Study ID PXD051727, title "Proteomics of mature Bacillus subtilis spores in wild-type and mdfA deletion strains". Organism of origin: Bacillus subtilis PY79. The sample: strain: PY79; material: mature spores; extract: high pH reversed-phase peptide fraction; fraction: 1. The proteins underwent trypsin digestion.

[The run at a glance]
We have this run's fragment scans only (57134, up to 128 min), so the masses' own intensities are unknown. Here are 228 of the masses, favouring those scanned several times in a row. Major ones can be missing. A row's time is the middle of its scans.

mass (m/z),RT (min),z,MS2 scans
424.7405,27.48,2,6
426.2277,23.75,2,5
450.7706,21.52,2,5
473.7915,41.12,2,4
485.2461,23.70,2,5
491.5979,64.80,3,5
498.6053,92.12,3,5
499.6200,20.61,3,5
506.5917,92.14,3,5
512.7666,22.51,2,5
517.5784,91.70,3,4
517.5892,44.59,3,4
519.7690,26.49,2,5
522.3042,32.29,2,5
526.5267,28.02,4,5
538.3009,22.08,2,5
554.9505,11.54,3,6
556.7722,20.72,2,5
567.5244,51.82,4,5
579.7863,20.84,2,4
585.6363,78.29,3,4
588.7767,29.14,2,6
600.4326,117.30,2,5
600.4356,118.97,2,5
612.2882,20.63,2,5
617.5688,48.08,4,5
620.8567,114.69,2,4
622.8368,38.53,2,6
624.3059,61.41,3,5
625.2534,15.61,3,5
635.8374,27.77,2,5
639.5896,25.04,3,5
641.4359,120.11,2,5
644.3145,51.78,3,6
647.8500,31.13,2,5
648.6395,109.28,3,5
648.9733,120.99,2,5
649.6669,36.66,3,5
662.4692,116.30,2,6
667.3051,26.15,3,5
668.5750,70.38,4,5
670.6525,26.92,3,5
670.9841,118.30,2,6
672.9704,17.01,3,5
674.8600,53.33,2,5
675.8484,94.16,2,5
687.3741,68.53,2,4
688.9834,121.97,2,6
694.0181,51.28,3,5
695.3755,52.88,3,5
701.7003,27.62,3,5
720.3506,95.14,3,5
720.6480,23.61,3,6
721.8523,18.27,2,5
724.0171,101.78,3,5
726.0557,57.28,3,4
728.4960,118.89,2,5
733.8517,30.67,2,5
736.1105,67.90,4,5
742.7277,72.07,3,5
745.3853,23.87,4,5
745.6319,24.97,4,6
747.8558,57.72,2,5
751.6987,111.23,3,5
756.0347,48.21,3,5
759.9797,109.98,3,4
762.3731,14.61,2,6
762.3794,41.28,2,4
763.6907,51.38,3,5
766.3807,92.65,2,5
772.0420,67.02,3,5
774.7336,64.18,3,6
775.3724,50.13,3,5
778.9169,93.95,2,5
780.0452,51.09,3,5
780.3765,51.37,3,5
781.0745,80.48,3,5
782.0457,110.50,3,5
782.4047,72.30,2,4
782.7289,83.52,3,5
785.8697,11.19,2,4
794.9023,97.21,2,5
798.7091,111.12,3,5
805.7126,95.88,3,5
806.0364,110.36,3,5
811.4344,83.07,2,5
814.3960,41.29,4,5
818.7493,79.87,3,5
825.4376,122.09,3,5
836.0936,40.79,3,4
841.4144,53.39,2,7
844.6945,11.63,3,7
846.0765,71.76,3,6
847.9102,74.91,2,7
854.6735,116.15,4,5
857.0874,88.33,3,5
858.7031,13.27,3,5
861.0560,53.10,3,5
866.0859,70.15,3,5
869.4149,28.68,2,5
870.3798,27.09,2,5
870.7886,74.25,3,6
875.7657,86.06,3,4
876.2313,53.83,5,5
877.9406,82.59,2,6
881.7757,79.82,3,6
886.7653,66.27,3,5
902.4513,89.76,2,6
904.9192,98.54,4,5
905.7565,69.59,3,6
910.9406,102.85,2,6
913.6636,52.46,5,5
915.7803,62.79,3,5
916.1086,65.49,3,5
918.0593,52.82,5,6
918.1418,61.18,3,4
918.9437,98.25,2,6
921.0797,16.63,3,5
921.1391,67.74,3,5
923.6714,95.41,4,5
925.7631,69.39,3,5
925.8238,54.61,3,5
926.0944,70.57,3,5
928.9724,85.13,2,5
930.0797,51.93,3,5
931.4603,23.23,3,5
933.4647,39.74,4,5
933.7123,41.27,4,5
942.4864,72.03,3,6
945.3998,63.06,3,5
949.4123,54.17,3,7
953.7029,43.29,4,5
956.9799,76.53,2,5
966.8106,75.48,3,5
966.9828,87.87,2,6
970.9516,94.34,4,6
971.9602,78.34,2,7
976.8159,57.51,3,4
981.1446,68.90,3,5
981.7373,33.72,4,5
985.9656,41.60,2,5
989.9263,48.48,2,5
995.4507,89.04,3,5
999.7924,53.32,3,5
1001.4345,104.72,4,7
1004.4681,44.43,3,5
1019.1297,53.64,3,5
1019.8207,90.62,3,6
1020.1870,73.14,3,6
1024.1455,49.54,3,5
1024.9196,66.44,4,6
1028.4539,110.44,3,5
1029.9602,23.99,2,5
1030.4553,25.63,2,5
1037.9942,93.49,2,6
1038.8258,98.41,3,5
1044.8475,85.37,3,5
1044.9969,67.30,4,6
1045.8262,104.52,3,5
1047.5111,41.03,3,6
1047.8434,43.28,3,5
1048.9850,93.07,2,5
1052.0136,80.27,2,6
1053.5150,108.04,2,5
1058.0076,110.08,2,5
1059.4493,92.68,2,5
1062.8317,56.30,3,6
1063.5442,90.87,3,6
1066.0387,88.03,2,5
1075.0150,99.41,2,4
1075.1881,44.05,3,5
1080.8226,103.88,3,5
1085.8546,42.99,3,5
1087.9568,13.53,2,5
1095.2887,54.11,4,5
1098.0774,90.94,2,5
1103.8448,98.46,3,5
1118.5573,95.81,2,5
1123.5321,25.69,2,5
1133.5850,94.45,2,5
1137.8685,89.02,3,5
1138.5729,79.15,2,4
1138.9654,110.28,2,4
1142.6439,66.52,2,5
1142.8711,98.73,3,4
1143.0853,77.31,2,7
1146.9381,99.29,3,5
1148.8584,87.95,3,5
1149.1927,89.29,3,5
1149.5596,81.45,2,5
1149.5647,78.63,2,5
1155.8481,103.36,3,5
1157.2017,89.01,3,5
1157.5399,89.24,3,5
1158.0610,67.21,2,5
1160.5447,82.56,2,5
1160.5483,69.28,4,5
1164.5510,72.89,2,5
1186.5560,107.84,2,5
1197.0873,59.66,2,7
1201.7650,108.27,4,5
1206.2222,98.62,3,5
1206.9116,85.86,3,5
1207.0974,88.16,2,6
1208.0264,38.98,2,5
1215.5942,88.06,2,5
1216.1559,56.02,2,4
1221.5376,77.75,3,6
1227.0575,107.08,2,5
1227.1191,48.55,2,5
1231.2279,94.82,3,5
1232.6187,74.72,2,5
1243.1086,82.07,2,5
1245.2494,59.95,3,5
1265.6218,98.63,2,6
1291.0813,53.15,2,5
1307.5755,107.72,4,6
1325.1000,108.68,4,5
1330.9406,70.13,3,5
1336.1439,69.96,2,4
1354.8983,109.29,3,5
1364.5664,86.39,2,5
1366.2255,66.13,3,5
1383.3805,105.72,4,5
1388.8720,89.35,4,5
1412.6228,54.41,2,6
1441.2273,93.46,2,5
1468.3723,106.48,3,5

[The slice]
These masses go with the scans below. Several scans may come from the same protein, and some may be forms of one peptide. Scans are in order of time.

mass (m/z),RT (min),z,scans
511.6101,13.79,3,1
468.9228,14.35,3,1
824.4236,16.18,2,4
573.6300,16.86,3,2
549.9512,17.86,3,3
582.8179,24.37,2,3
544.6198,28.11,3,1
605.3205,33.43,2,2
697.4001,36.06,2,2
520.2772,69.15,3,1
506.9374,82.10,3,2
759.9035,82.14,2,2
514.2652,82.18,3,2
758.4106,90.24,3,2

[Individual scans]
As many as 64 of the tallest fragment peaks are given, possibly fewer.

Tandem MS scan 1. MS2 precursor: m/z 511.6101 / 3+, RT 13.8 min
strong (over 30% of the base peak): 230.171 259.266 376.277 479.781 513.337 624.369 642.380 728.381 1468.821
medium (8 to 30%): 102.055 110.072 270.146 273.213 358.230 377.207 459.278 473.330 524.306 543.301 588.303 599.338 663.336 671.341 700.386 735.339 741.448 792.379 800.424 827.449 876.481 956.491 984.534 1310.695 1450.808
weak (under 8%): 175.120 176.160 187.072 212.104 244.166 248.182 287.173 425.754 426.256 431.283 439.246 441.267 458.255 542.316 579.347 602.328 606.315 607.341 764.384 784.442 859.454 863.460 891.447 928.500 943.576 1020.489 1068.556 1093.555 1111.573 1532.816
Assigned peaks:
376.277: y1
513.337: y2
642.380: y3
741.448: y4
588.303: y8(2+)
358.230: b1
459.278: b2
606.315: b3
663.336: b4
792.379: b5
891.447: b6
1020.489: b7
624.369: y3-H2O
441.267: b2-H2O
542.316: b3-CH4SO
599.338: b4-CH4SO
728.381: b5-CH4SO
827.449: b6-CH4SO
956.491: b7-CH4SO
1093.555: b8-CH4SO
431.283: a2
764.384: a5
1532.816: parent
102.055: immonium E
110.072: immonium H
230.171: whole tag
Plausible peptides:
* (+229.16)-QTM(+15.99)GEVEHK(+229.16)	firm, 99%
Source protein: Stage V sporulation protein T (spoVT, P37554)

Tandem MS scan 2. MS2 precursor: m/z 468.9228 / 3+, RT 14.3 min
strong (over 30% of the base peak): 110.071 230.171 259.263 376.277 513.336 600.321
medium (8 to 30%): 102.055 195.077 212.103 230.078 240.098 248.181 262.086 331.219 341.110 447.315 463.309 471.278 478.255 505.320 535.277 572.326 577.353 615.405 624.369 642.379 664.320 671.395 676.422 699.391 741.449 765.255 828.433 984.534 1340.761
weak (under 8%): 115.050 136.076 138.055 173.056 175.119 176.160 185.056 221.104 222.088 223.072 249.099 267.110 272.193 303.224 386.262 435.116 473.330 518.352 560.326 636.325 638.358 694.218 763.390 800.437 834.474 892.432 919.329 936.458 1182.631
Relative to scan 1, the neutral mass is about 128.06 Da lighter. Shared peaks include scan 1's y1, y2, y3 and y4. Moved by the same mass: scan 1's b2 to 331.219 (b1 here), b3 to 478.255 (b2 here), b4 to 535.277 (b3 here), b5 to 664.320 (b4 here), b6 to 763.390 (b5 here).
Assigned peaks:
376.277: y1
513.336: y2
642.379: y3
741.449: y4
331.219: b1
478.255: b2
535.277: b3
664.320: b4
763.390: b5
892.432: b6
624.369: y3-H2O
471.278: b3-CH4SO
600.321: b4-CH4SO
699.391: b5-CH4SO
828.433: b6-CH4SO
303.224: a1
636.325: a4
102.055: immonium E
110.071: immonium H
230.171: whole tag
Plausible peptides:
* (+229.16)-TM(+15.99)GEVEHK(+229.16)	firm, 99%
Source protein: Stage V sporulation protein T (spoVT, P37554)

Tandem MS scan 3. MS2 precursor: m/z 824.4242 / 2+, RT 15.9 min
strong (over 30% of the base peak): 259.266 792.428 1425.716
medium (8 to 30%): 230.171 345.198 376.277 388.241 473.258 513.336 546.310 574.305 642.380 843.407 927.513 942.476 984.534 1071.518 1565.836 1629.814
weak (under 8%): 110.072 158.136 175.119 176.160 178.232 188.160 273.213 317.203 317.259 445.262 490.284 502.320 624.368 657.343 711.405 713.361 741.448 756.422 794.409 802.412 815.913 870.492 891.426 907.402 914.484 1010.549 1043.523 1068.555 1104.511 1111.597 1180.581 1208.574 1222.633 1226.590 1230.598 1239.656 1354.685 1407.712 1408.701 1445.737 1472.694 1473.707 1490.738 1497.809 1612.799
Compared with scan 1, the neutral mass is about 115.03 Da heavier. Recurring here: that scan's y1, y2, y3 and y4. Shifted by that mass: scan 1's b1 to 473.258 (b2 here), b2 to 574.305 (b3 here), b5 to 907.402 (b6 here).
Assigned peaks:
376.277: y1
513.336: y2
642.380: y3
741.448: y4
870.492: y5
927.513: y6
345.198: b1
473.258: b2
574.305: b3
907.402: b6
624.368: y3-H2O
1010.549: y7-CH4SO
1111.597: y8-CH4SO
1239.656: y9-CH4SO
657.343: b4-CH4SO
843.407: b6-CH4SO
942.476: b7-CH4SO
1071.518: b8-CH4SO
1208.574: b9-CH4SO
317.203: a1
445.262: a2
546.310: a3
792.428: parent-CH4SO(2+)
815.913: parent-NH3(2+)
110.072: immonium H
230.171: whole tag
Plausible peptides:
* (+229.16)-DQTM(+15.99)GEVEHK(+229.16)	firm, 99%
Source protein: Stage V sporulation protein T (spoVT, P37554)

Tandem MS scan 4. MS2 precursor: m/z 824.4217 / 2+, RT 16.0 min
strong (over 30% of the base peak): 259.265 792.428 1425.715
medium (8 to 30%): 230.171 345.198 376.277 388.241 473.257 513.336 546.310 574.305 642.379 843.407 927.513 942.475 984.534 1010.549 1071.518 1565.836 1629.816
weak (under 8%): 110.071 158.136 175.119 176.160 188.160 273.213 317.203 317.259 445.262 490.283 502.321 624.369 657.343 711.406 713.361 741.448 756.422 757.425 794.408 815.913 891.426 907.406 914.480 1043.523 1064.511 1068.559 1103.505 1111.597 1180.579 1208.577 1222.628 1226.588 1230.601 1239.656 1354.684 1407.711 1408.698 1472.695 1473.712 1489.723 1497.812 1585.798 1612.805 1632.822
The same precursor as scan 3 and at about the same time. Shared peaks include scan 3's b2, b3, b6, y1, y2, y3, y4 and y6.
Assigned peaks:
376.277: y1
513.336: y2
642.379: y3
741.448: y4
927.513: y6
345.198: b1
473.257: b2
574.305: b3
907.406: b6
624.369: y3-H2O
1010.549: y7-CH4SO
1111.597: y8-CH4SO
1239.656: y9-CH4SO
657.343: b4-CH4SO
843.407: b6-CH4SO
942.475: b7-CH4SO
1071.518: b8-CH4SO
1208.577: b9-CH4SO
317.203: a1
445.262: a2
546.310: a3
792.428: parent-CH4SO(2+)
815.913: parent-NH3(2+)
110.071: immonium H
230.171: whole tag
Plausible peptides:
* (+229.16)-DQTM(+15.99)GEVEHK(+229.16)	firm, 99%
Source protein: Stage V sporulation protein T (spoVT, P37554)

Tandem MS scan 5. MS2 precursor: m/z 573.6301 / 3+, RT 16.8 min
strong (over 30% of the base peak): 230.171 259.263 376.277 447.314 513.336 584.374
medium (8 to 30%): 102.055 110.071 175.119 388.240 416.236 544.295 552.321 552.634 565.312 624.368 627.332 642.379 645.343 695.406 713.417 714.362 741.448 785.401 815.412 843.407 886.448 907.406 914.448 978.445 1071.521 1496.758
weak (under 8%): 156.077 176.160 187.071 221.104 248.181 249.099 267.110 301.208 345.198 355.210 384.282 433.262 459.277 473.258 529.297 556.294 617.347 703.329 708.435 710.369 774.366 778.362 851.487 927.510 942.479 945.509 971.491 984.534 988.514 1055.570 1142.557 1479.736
Compared with scan 3, this peptide measures about 71.03 Da heavier. The peaks in common include scan 3's b1, b2 and b6. Shifted by that mass: that scan's y1 to 447.314 (y2 here), y2 to 584.374 (y3 here), y3 to 713.417 (y4 here).
Assigned peaks:
447.314: y2
584.374: y3
713.417: y4
345.198: b1
473.258: b2
778.362: b5
907.406: b6
695.406: y4-H2O
556.294: b3-H2O
703.329: b4-H2O
714.362: b5-CH4SO
843.407: b6-CH4SO
942.479: b7-CH4SO
1071.521: b8-CH4SO
624.368: EHK(+229.16) internal
102.055: immonium E
110.071: immonium H
230.171: whole tag
Plausible peptides:
* (+229.16)-DQTM(+15.99)GEVEHK(+229.16)A	firm, 99%
Source protein: Stage V sporulation protein T (spoVT, P37554)

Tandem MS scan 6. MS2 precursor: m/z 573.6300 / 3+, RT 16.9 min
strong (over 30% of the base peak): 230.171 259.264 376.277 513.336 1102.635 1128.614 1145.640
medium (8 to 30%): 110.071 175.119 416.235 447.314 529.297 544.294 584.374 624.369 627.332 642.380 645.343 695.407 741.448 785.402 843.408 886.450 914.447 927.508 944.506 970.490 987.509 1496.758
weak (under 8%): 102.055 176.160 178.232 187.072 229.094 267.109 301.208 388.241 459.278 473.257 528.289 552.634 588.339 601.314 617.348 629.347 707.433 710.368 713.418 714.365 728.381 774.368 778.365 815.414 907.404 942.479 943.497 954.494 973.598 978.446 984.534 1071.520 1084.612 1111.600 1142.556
The same precursor as scan 5 and at about the same time. Shared peaks include scan 5's b2, b5, b6, y2, y3 and y4.
Assigned peaks:
447.314: y2
584.374: y3
713.418: y4
473.257: b2
778.365: b5
907.404: b6
815.414: b10(2+)
695.407: y4-H2O
714.365: b5-CH4SO
843.408: b6-CH4SO
942.479: b7-CH4SO
1071.520: b8-CH4SO
102.055: immonium E
110.071: immonium H
230.171: whole tag
Plausible peptides:
* (+229.16)-DQTM(+15.99)GEVEHK(+229.16)A	good, 90%
Source protein: Stage V sporulation protein T (spoVT, P37554)

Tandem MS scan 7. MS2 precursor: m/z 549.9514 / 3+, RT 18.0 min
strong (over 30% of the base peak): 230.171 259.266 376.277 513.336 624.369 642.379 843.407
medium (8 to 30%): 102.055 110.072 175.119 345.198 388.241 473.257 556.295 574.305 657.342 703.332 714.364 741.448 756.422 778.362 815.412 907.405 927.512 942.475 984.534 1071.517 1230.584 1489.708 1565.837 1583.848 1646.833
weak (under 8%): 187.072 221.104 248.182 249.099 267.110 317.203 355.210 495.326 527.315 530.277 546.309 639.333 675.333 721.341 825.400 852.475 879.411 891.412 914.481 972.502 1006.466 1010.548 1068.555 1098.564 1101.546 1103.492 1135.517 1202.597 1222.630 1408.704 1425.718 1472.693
The same neutral mass as scan 3, in a different charge state, but 2 min later. Shared peaks include scan 3's b2, b3, b6, y1, y2, y3, y4 and y6.
Assigned peaks:
376.277: y1
513.336: y2
642.379: y3
741.448: y4
927.512: y6
345.198: b1
473.257: b2
574.305: b3
721.341: b4
778.362: b5
907.405: b6
1006.466: b7
1135.517: b8
495.326: y2-H2O
624.369: y3-H2O
852.475: y5-H2O
1010.548: y7-CH4SO
556.295: b3-H2O
657.342: b4-CH4SO
703.332: b4-H2O
714.364: b5-CH4SO
843.407: b6-CH4SO
942.475: b7-CH4SO
1071.517: b8-CH4SO
317.203: a1
546.309: a3
879.411: a6
187.072: GE internal
249.099: EH-H2O internal
267.110: EH internal
102.055: immonium E
110.072: immonium H
230.171: whole tag
Plausible peptides:
* (+229.16)-DQTM(+15.99)GEVEHK(+229.16)	firm, 99%
Source protein: Stage V sporulation protein T (spoVT, P37554)

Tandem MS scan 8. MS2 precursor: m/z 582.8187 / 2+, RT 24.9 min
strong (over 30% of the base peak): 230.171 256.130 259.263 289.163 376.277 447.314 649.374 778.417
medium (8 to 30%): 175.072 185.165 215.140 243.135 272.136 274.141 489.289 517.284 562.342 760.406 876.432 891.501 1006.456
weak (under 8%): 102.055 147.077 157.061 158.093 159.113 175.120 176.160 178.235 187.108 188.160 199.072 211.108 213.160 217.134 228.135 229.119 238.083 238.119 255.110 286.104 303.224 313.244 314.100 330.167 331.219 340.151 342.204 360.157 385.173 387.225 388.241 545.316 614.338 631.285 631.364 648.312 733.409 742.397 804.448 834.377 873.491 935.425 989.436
Assigned peaks:
376.277: y1
447.314: y2
562.342: y3
649.374: y4
778.417: y5
891.501: y6
175.072: b2
274.141: b3
387.225: b4
545.316: y3-NH3
631.364: y4-H2O
760.406: y5-H2O
873.491: y6-H2O
157.061: b2-H2O
256.130: b3-H2O
147.077: a2
159.113: SV-CO internal
185.165: VL-CO internal
187.108: SV internal
213.160: VL internal
215.140: LE-CO internal
243.135: LE internal
330.167: LES internal
342.204: VLE internal
102.055: immonium E
230.171: whole tag
Plausible peptides:
* SSVLESDAK(+229.16)	firm, 99%
Source protein: Stage V sporulation protein T (spoVT, P37554)

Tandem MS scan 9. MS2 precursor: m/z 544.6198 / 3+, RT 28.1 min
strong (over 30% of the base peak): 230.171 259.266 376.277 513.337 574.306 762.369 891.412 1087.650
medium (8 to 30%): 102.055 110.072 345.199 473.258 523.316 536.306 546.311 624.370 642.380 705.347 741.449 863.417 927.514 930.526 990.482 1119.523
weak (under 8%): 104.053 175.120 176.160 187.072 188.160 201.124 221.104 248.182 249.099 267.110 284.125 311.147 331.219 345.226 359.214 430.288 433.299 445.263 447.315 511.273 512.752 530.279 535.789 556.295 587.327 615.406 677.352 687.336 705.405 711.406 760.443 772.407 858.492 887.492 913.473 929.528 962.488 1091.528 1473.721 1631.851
Against scan 4, this peptide measures about 15.99 Da lighter. The peaks in common include scan 4's b1, b2, b3, y1, y2, y3, y4 and y6. Shifted by that mass: that scan's b6 to 891.412.
Assigned peaks:
376.277: y1
513.337: y2
642.380: y3
741.449: y4
927.514: y6
345.199: b1
473.258: b2
574.306: b3
705.347: b4
762.369: b5
891.412: b6
990.482: b7
1119.523: b8
624.370: y3-H2O
556.295: b3-H2O
687.336: b4-H2O
445.263: a2
546.311: a3
677.352: a4
863.417: a6
962.488: a7
1091.528: a8
1631.851: parent
187.072: GE internal
249.099: EH-H2O internal
267.110: EH internal
102.055: immonium E
104.053: immonium M
110.072: immonium H
230.171: whole tag
Plausible peptides:
* (+229.16)-DQTMGEVEHK(+229.16)	firm, 99%
Source protein: Stage V sporulation protein T (spoVT, P37554)

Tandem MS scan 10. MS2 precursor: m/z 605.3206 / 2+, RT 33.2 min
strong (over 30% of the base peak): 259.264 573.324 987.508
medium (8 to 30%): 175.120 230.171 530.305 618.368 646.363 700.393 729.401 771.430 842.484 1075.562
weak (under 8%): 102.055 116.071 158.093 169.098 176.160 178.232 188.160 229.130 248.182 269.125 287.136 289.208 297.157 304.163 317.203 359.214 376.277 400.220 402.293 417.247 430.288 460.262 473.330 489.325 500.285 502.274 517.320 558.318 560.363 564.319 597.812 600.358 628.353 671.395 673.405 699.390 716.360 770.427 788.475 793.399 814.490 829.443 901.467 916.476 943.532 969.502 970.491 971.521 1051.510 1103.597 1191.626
Assigned peaks:
175.120: y1
304.163: y2
417.247: y3
317.203: b1
430.288: b2
517.320: b3
646.363: b4
793.399: b5
158.093: y1-NH3
287.136: y2-NH3
400.220: y3-NH3
500.285: y4-CH4SO
716.360: y6-CH4SO
829.443: y7-CH4SO
628.353: b4-H2O
729.401: b5-CH4SO
842.484: b6-CH4SO
289.208: a1
402.293: a2
489.325: a3
618.368: a4
573.324: parent-CH4SO(2+)
102.055: immonium E
230.171: whole tag
Plausible peptides:
* (+229.16)-SISEM(+15.99)LER	firm, 99%
Source protein: Stage V sporulation protein T (spoVT, P37554)

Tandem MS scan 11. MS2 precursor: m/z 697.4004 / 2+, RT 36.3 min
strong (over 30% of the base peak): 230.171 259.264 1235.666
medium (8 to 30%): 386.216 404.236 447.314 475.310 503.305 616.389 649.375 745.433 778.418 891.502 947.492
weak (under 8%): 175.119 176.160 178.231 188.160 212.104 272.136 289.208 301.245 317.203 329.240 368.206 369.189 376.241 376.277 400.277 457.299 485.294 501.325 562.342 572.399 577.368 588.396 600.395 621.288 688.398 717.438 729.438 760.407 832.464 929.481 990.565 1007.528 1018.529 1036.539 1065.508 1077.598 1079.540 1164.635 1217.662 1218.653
Relative to scan 8, this peptide measures about 229.16 Da heavier. Shared peaks include scan 8's y1, y2, y3, y4, y5 and y6. Moved by the same mass: that scan's b2 to 404.236, b3 to 503.305, b4 to 616.389.
Assigned peaks:
376.277: y1
447.314: y2
562.342: y3
649.375: y4
778.418: y5
891.502: y6
990.565: y7
1077.598: y8
317.203: b1
404.236: b2
503.305: b3
616.389: b4
745.433: b5
832.464: b6
947.492: b7
1018.529: b8
760.407: y5-H2O
485.294: b3-H2O
929.481: b7-H2O
289.208: a1
376.241: a2
475.310: a3
588.396: a4
717.438: a5
688.398: parent-H2O(2+)
230.171: whole tag
Plausible peptides:
* (+229.16)-SSVLESDAK(+229.16)	firm, 99%
Source protein: Stage V sporulation protein T (spoVT, P37554)
Probably co-isolated: (+229.16)-VATVEYDPNR/2 at m/z 696.87, with y1 175.119, y3 386.216, b2 400.277, b3 501.325, b4 600.395, b5 729.438, b7 1007.528

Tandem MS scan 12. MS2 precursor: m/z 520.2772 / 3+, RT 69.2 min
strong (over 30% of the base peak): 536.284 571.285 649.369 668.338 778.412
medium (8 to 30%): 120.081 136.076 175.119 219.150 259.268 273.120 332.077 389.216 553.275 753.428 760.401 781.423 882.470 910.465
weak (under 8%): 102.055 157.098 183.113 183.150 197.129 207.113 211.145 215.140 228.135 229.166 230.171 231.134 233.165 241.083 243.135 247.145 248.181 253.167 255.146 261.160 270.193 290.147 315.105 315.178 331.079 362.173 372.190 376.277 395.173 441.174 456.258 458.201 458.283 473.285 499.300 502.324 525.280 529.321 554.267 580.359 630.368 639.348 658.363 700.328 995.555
Assigned peaks:
175.119: y1
290.147: y2
389.216: y3
536.284: y4
649.369: y5
778.412: y6
270.193: b2
456.258: b4
571.285: b5
668.338: b6
781.423: b7
910.465: b8
273.120: y2-NH3
372.190: y3-NH3
760.401: y6-H2O
253.167: b2-NH3
553.275: b5-H2O
753.428: a7
882.470: a8
183.150: PL-CO internal
211.145: PL internal
215.140: LE-CO internal
219.150: FV-CO internal
233.165: IF-CO internal
243.135: LE internal
247.145: FV internal
261.160: IF internal
362.173: FVD internal
458.201: REGD internal
102.055: immonium E
120.081: immonium F
Plausible peptides:
* IREGDPLEIFVDR	firm, 99%
Source protein: Stage V sporulation protein T (spoVT, P37554)

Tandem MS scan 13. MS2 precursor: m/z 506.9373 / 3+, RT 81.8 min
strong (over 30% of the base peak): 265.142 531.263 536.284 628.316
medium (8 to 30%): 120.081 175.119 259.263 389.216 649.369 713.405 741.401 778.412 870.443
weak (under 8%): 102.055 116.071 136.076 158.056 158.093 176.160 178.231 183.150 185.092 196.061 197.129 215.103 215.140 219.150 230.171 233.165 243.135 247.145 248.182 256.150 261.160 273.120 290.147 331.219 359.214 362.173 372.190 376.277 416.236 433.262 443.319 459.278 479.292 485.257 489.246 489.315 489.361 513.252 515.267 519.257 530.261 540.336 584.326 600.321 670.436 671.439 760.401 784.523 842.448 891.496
Against scan 12, this peptide measures about 40.02 Da lighter. Shared peaks include that scan's y1, y2, y3, y4, y5 and y6. Shifted by that mass: scan 12's b4 to 416.236 (b2 here), b5 to 531.263 (b3 here), b6 to 628.316 (b4 here), b7 to 741.401 (b5 here), b8 to 870.443 (b6 here).
Assigned peaks:
175.119: y1
290.147: y2
389.216: y3
536.284: y4
649.369: y5
778.412: y6
891.496: y7
359.214: b1
416.236: b2
531.263: b3
628.316: b4
741.401: b5
870.443: b6
158.093: y1-NH3
273.120: y2-NH3
372.190: y3-NH3
519.257: y4-NH3
760.401: y6-H2O
513.252: b3-H2O
331.219: a1
600.321: a4
713.405: a5
842.448: a6
215.103: VD internal
215.140: LE-CO internal
219.150: FV-CO internal
233.165: IF-CO internal
243.135: LE internal
247.145: FV internal
261.160: IF internal
362.173: FVD internal
102.055: immonium E
120.081: immonium F
230.171: whole tag
Plausible peptides:
* (+229.16)-EGDPLEIFVDR	firm, 99%
Source protein: Stage V sporulation protein T (spoVT, P37554)

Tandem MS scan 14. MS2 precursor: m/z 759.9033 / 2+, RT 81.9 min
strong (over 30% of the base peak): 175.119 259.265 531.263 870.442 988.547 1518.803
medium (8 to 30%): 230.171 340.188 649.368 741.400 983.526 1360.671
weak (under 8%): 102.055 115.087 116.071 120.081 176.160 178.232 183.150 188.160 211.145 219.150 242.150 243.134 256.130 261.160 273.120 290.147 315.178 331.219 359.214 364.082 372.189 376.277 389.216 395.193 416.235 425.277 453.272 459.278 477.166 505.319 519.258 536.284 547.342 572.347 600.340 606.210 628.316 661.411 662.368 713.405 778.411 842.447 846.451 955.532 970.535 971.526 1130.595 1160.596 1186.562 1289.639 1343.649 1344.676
The same neutral mass as scan 13, in a different charge state and at about the same time. The peaks in common include scan 13's b5, b6, y1, y2, y3, y4, y5 and y6.
Assigned peaks:
175.119: y1
290.147: y2
389.216: y3
536.284: y4
649.368: y5
778.411: y6
988.547: y8
1160.596: y10
359.214: b1
416.235: b2
531.263: b3
628.316: b4
741.400: b5
870.442: b6
983.526: b7
1130.595: b8
273.120: y2-NH3
372.189: y3-NH3
519.258: y4-NH3
970.535: y8-H2O
971.526: y8-NH3
331.219: a1
713.405: a5
842.447: a6
955.532: a7
1518.803: parent
183.150: PL-CO internal
211.145: PL internal
243.134: LE internal
261.160: IF internal
340.188: PLE internal
453.272: PLEI internal
600.340: PLEIF internal
102.055: immonium E
120.081: immonium F
230.171: whole tag
Plausible peptides:
* (+229.16)-EGDPLEIFVDR	firm, 99%
Source protein: Stage V sporulation protein T (spoVT, P37554)

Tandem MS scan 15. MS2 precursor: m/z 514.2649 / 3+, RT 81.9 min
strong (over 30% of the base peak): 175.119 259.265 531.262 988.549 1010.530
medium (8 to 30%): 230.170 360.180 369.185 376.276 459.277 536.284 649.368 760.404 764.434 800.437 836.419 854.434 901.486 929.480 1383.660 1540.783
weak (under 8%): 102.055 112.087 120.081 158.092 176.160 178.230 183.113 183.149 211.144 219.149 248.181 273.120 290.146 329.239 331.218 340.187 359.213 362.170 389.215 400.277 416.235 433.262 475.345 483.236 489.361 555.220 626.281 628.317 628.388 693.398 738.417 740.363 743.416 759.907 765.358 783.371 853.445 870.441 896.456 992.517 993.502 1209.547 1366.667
Against scan 14, the neutral mass is about 21.98 Da heavier. Shared peaks include scan 14's b2, b3, b4, y1, y2, y3, y4 and y5. Shifted by that mass: scan 14's y8 to 1010.530.
Assigned peaks:
175.119: y1
290.146: y2
389.215: y3
536.284: y4
649.368: y5
1010.530: y8
359.213: b1
416.235: b2
531.262: b3
628.317: b4
1366.667: b10
158.092: y1-NH3
273.120: y2-NH3
783.371: y6-NH3
896.456: y7-NH3
992.517: y8-H2O
993.502: y8-NH3
331.218: a1
1540.783: parent
183.149: PL-CO internal
211.144: PL internal
362.170: PLE(+21.98) internal
102.055: immonium E
112.087: immonium R-NH3
120.081: immonium F
230.170: whole tag
Plausible peptides:
* (+229.16)-EGDPLEIFVDR with a sodium ion in place of a proton (+21.982 Da) (unlocalised)	good, 90%
Source protein: Stage V sporulation protein T (spoVT, P37554)

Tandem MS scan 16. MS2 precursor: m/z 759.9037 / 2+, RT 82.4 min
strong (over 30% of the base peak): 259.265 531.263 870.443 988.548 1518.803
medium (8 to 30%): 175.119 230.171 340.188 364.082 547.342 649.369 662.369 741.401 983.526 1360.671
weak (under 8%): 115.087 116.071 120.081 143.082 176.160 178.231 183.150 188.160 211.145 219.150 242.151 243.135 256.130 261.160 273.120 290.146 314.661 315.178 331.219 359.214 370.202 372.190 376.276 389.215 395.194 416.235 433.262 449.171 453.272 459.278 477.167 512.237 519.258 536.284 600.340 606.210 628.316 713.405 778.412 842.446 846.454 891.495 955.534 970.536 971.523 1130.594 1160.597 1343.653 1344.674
The same precursor as scan 14. Recurring here: that scan's y1, y2, y3, y4, y5, y6, y8 and y10.
Assigned peaks:
175.119: y1
290.146: y2
389.215: y3
536.284: y4
649.369: y5
778.412: y6
891.495: y7
988.548: y8
1160.597: y10
359.214: b1
416.235: b2
531.263: b3
628.316: b4
741.401: b5
870.443: b6
983.526: b7
1130.594: b8
273.120: y2-NH3
372.190: y3-NH3
519.258: y4-NH3
970.536: y8-H2O
971.523: y8-NH3
331.219: a1
713.405: a5
842.446: a6
955.534: a7
1518.803: parent
183.150: PL-CO internal
211.145: PL internal
243.135: LE internal
261.160: IF internal
340.188: PLE internal
453.272: PLEI internal
600.340: PLEIF internal
120.081: immonium F
230.171: whole tag
Plausible peptides:
* (+229.16)-EGDPLEIFVDR	firm, 99%
Source protein: Stage V sporulation protein T (spoVT, P37554)

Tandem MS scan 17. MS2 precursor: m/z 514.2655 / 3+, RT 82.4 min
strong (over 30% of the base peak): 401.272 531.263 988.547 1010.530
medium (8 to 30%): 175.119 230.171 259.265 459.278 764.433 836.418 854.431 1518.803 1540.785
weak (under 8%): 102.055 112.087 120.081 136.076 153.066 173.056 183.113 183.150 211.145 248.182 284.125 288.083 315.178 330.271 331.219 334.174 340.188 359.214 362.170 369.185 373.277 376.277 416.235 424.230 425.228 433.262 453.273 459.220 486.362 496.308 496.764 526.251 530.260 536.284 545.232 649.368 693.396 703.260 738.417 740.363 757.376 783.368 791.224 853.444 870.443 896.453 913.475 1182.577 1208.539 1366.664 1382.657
The same precursor as scan 15. Shared peaks include scan 15's b1, b2, b3, b10, y1, y4, y5 and y8.
Assigned peaks:
175.119: y1
536.284: y4
649.368: y5
913.475: y7
1010.530: y8
1182.577: y10
359.214: b1
416.235: b2
531.263: b3
1366.664: b10
783.368: y6-NH3
896.453: y7-NH3
496.764: y8-H2O(2+)
331.219: a1
1540.785: parent
173.056: GD internal
183.150: PL-CO internal
211.145: PL internal
362.170: PLE(+21.98) internal
102.055: immonium E
112.087: immonium R-NH3
120.081: immonium F
230.171: whole tag
Plausible peptides:
* (+229.16)-EGDPLEIFVDR and a sodium ion in place of a proton (+21.982 Da), position not fixed by the fragments	good, 90%
Source protein: Stage V sporulation protein T (spoVT, P37554)

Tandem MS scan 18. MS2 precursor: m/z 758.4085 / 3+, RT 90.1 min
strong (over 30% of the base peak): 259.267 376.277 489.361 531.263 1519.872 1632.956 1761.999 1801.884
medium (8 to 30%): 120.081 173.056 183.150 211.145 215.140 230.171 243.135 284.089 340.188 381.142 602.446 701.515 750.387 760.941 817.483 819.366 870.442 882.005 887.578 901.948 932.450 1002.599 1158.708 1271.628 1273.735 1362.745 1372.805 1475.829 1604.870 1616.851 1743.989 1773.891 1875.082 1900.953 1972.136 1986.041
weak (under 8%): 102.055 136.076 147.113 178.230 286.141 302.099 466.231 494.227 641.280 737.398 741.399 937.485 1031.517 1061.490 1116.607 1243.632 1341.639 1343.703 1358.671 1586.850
Assigned peaks:
376.277: y1
489.361: y2
602.446: y3
701.515: y4
887.578: y6
1002.599: y7
1158.708: y8
1273.735: y9
1372.805: y10
1519.872: y11
1632.956: y12
1761.999: y13
1875.082: y14
1972.136: y15
302.099: b3
641.280: b6
1271.628: b11
1743.989: y13-H2O
284.089: b3-H2O
381.142: b4-H2O
494.227: b5-H2O
102.055: a1
1243.632: a11
173.056: GD internal
183.150: PL-CO internal
211.145: PL internal
215.140: LE-CO internal
243.135: LE internal
286.141: GEV internal
340.188: PLE internal
120.081: immonium F
230.171: whole tag
Plausible peptides:
* EGDPLEIFVDRDGEVILK(+229.16)	firm, 99%
Source protein: Stage V sporulation protein T (spoVT, P37554)

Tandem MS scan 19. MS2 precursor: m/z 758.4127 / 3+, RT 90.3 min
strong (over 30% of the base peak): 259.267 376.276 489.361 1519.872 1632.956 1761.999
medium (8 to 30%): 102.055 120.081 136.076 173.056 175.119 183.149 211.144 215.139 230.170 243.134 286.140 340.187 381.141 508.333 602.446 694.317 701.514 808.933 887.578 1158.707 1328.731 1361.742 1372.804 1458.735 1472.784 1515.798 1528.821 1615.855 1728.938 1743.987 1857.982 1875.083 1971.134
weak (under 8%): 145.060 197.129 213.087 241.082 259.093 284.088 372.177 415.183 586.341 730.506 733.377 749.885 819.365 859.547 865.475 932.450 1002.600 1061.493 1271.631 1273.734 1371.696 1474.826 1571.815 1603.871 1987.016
The same precursor as scan 18 and at about the same time. Recurring here: that scan's y7, y8, y9, y10, y11, y12, y13 and y14.
Assigned peaks:
376.276: y1
489.361: y2
602.446: y3
701.514: y4
887.578: y6
1002.600: y7
1158.707: y8
1273.734: y9
1372.804: y10
1519.872: y11
1632.956: y12
1761.999: y13
1875.083: y14
1271.631: b11
1743.987: y13-H2O
284.088: b3-H2O
381.141: b4-H2O
102.055: a1
145.060: GD-CO internal
173.056: GD internal
183.149: PL-CO internal
211.144: PL internal
213.087: DP internal
215.139: LE-CO internal
243.134: LE internal
286.140: GEV internal
340.187: PLE internal
120.081: immonium F
230.170: whole tag
Plausible peptides:
* EGDPLEIFVDRDGEVILK(+229.16)	firm, 99%
Source protein: Stage V sporulation protein T (spoVT, P37554)

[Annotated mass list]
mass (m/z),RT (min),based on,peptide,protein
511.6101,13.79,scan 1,(+229.16)-QTM(+15.99)GEVEHK(+229.16),spoVT
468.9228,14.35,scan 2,(+229.16)-TM(+15.99)GEVEHK(+229.16),spoVT
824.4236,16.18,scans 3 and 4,(+229.16)-DQTM(+15.99)GEVEHK(+229.16),spoVT
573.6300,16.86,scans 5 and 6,(+229.16)-DQTM(+15.99)GEVEHK(+229.16)A,spoVT
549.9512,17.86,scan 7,(+229.16)-DQTM(+15.99)GEVEHK(+229.16),spoVT
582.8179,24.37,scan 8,SSVLESDAK(+229.16),spoVT
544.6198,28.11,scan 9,(+229.16)-DQTMGEVEHK(+229.16),spoVT
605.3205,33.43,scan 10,(+229.16)-SISEM(+15.99)LER,spoVT
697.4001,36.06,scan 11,(+229.16)-SSVLESDAK(+229.16),spoVT
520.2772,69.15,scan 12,IREGDPLEIFVDR,spoVT
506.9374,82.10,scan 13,(+229.16)-EGDPLEIFVDR,spoVT
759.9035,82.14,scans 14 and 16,(+229.16)-EGDPLEIFVDR,spoVT
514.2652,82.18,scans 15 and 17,(+229.16)-EGDPLEIFVDR with a sodium ion in place of a proton (+21.982 Da) (unlocalised),spoVT
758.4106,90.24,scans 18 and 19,EGDPLEIFVDRDGEVILK(+229.16),spoVT

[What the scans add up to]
- Scans 1, 2, 3, 4, 5, 6, 7, 8, 9, 10, 11, 12, 13, 14, 15, 16, 17, 18 and 19: 9 peptides of Stage V sporulation protein T (spoVT, P37554). These scans cover residues 28-47, 97-104, 110-118 and 154-164 of its 178 residues.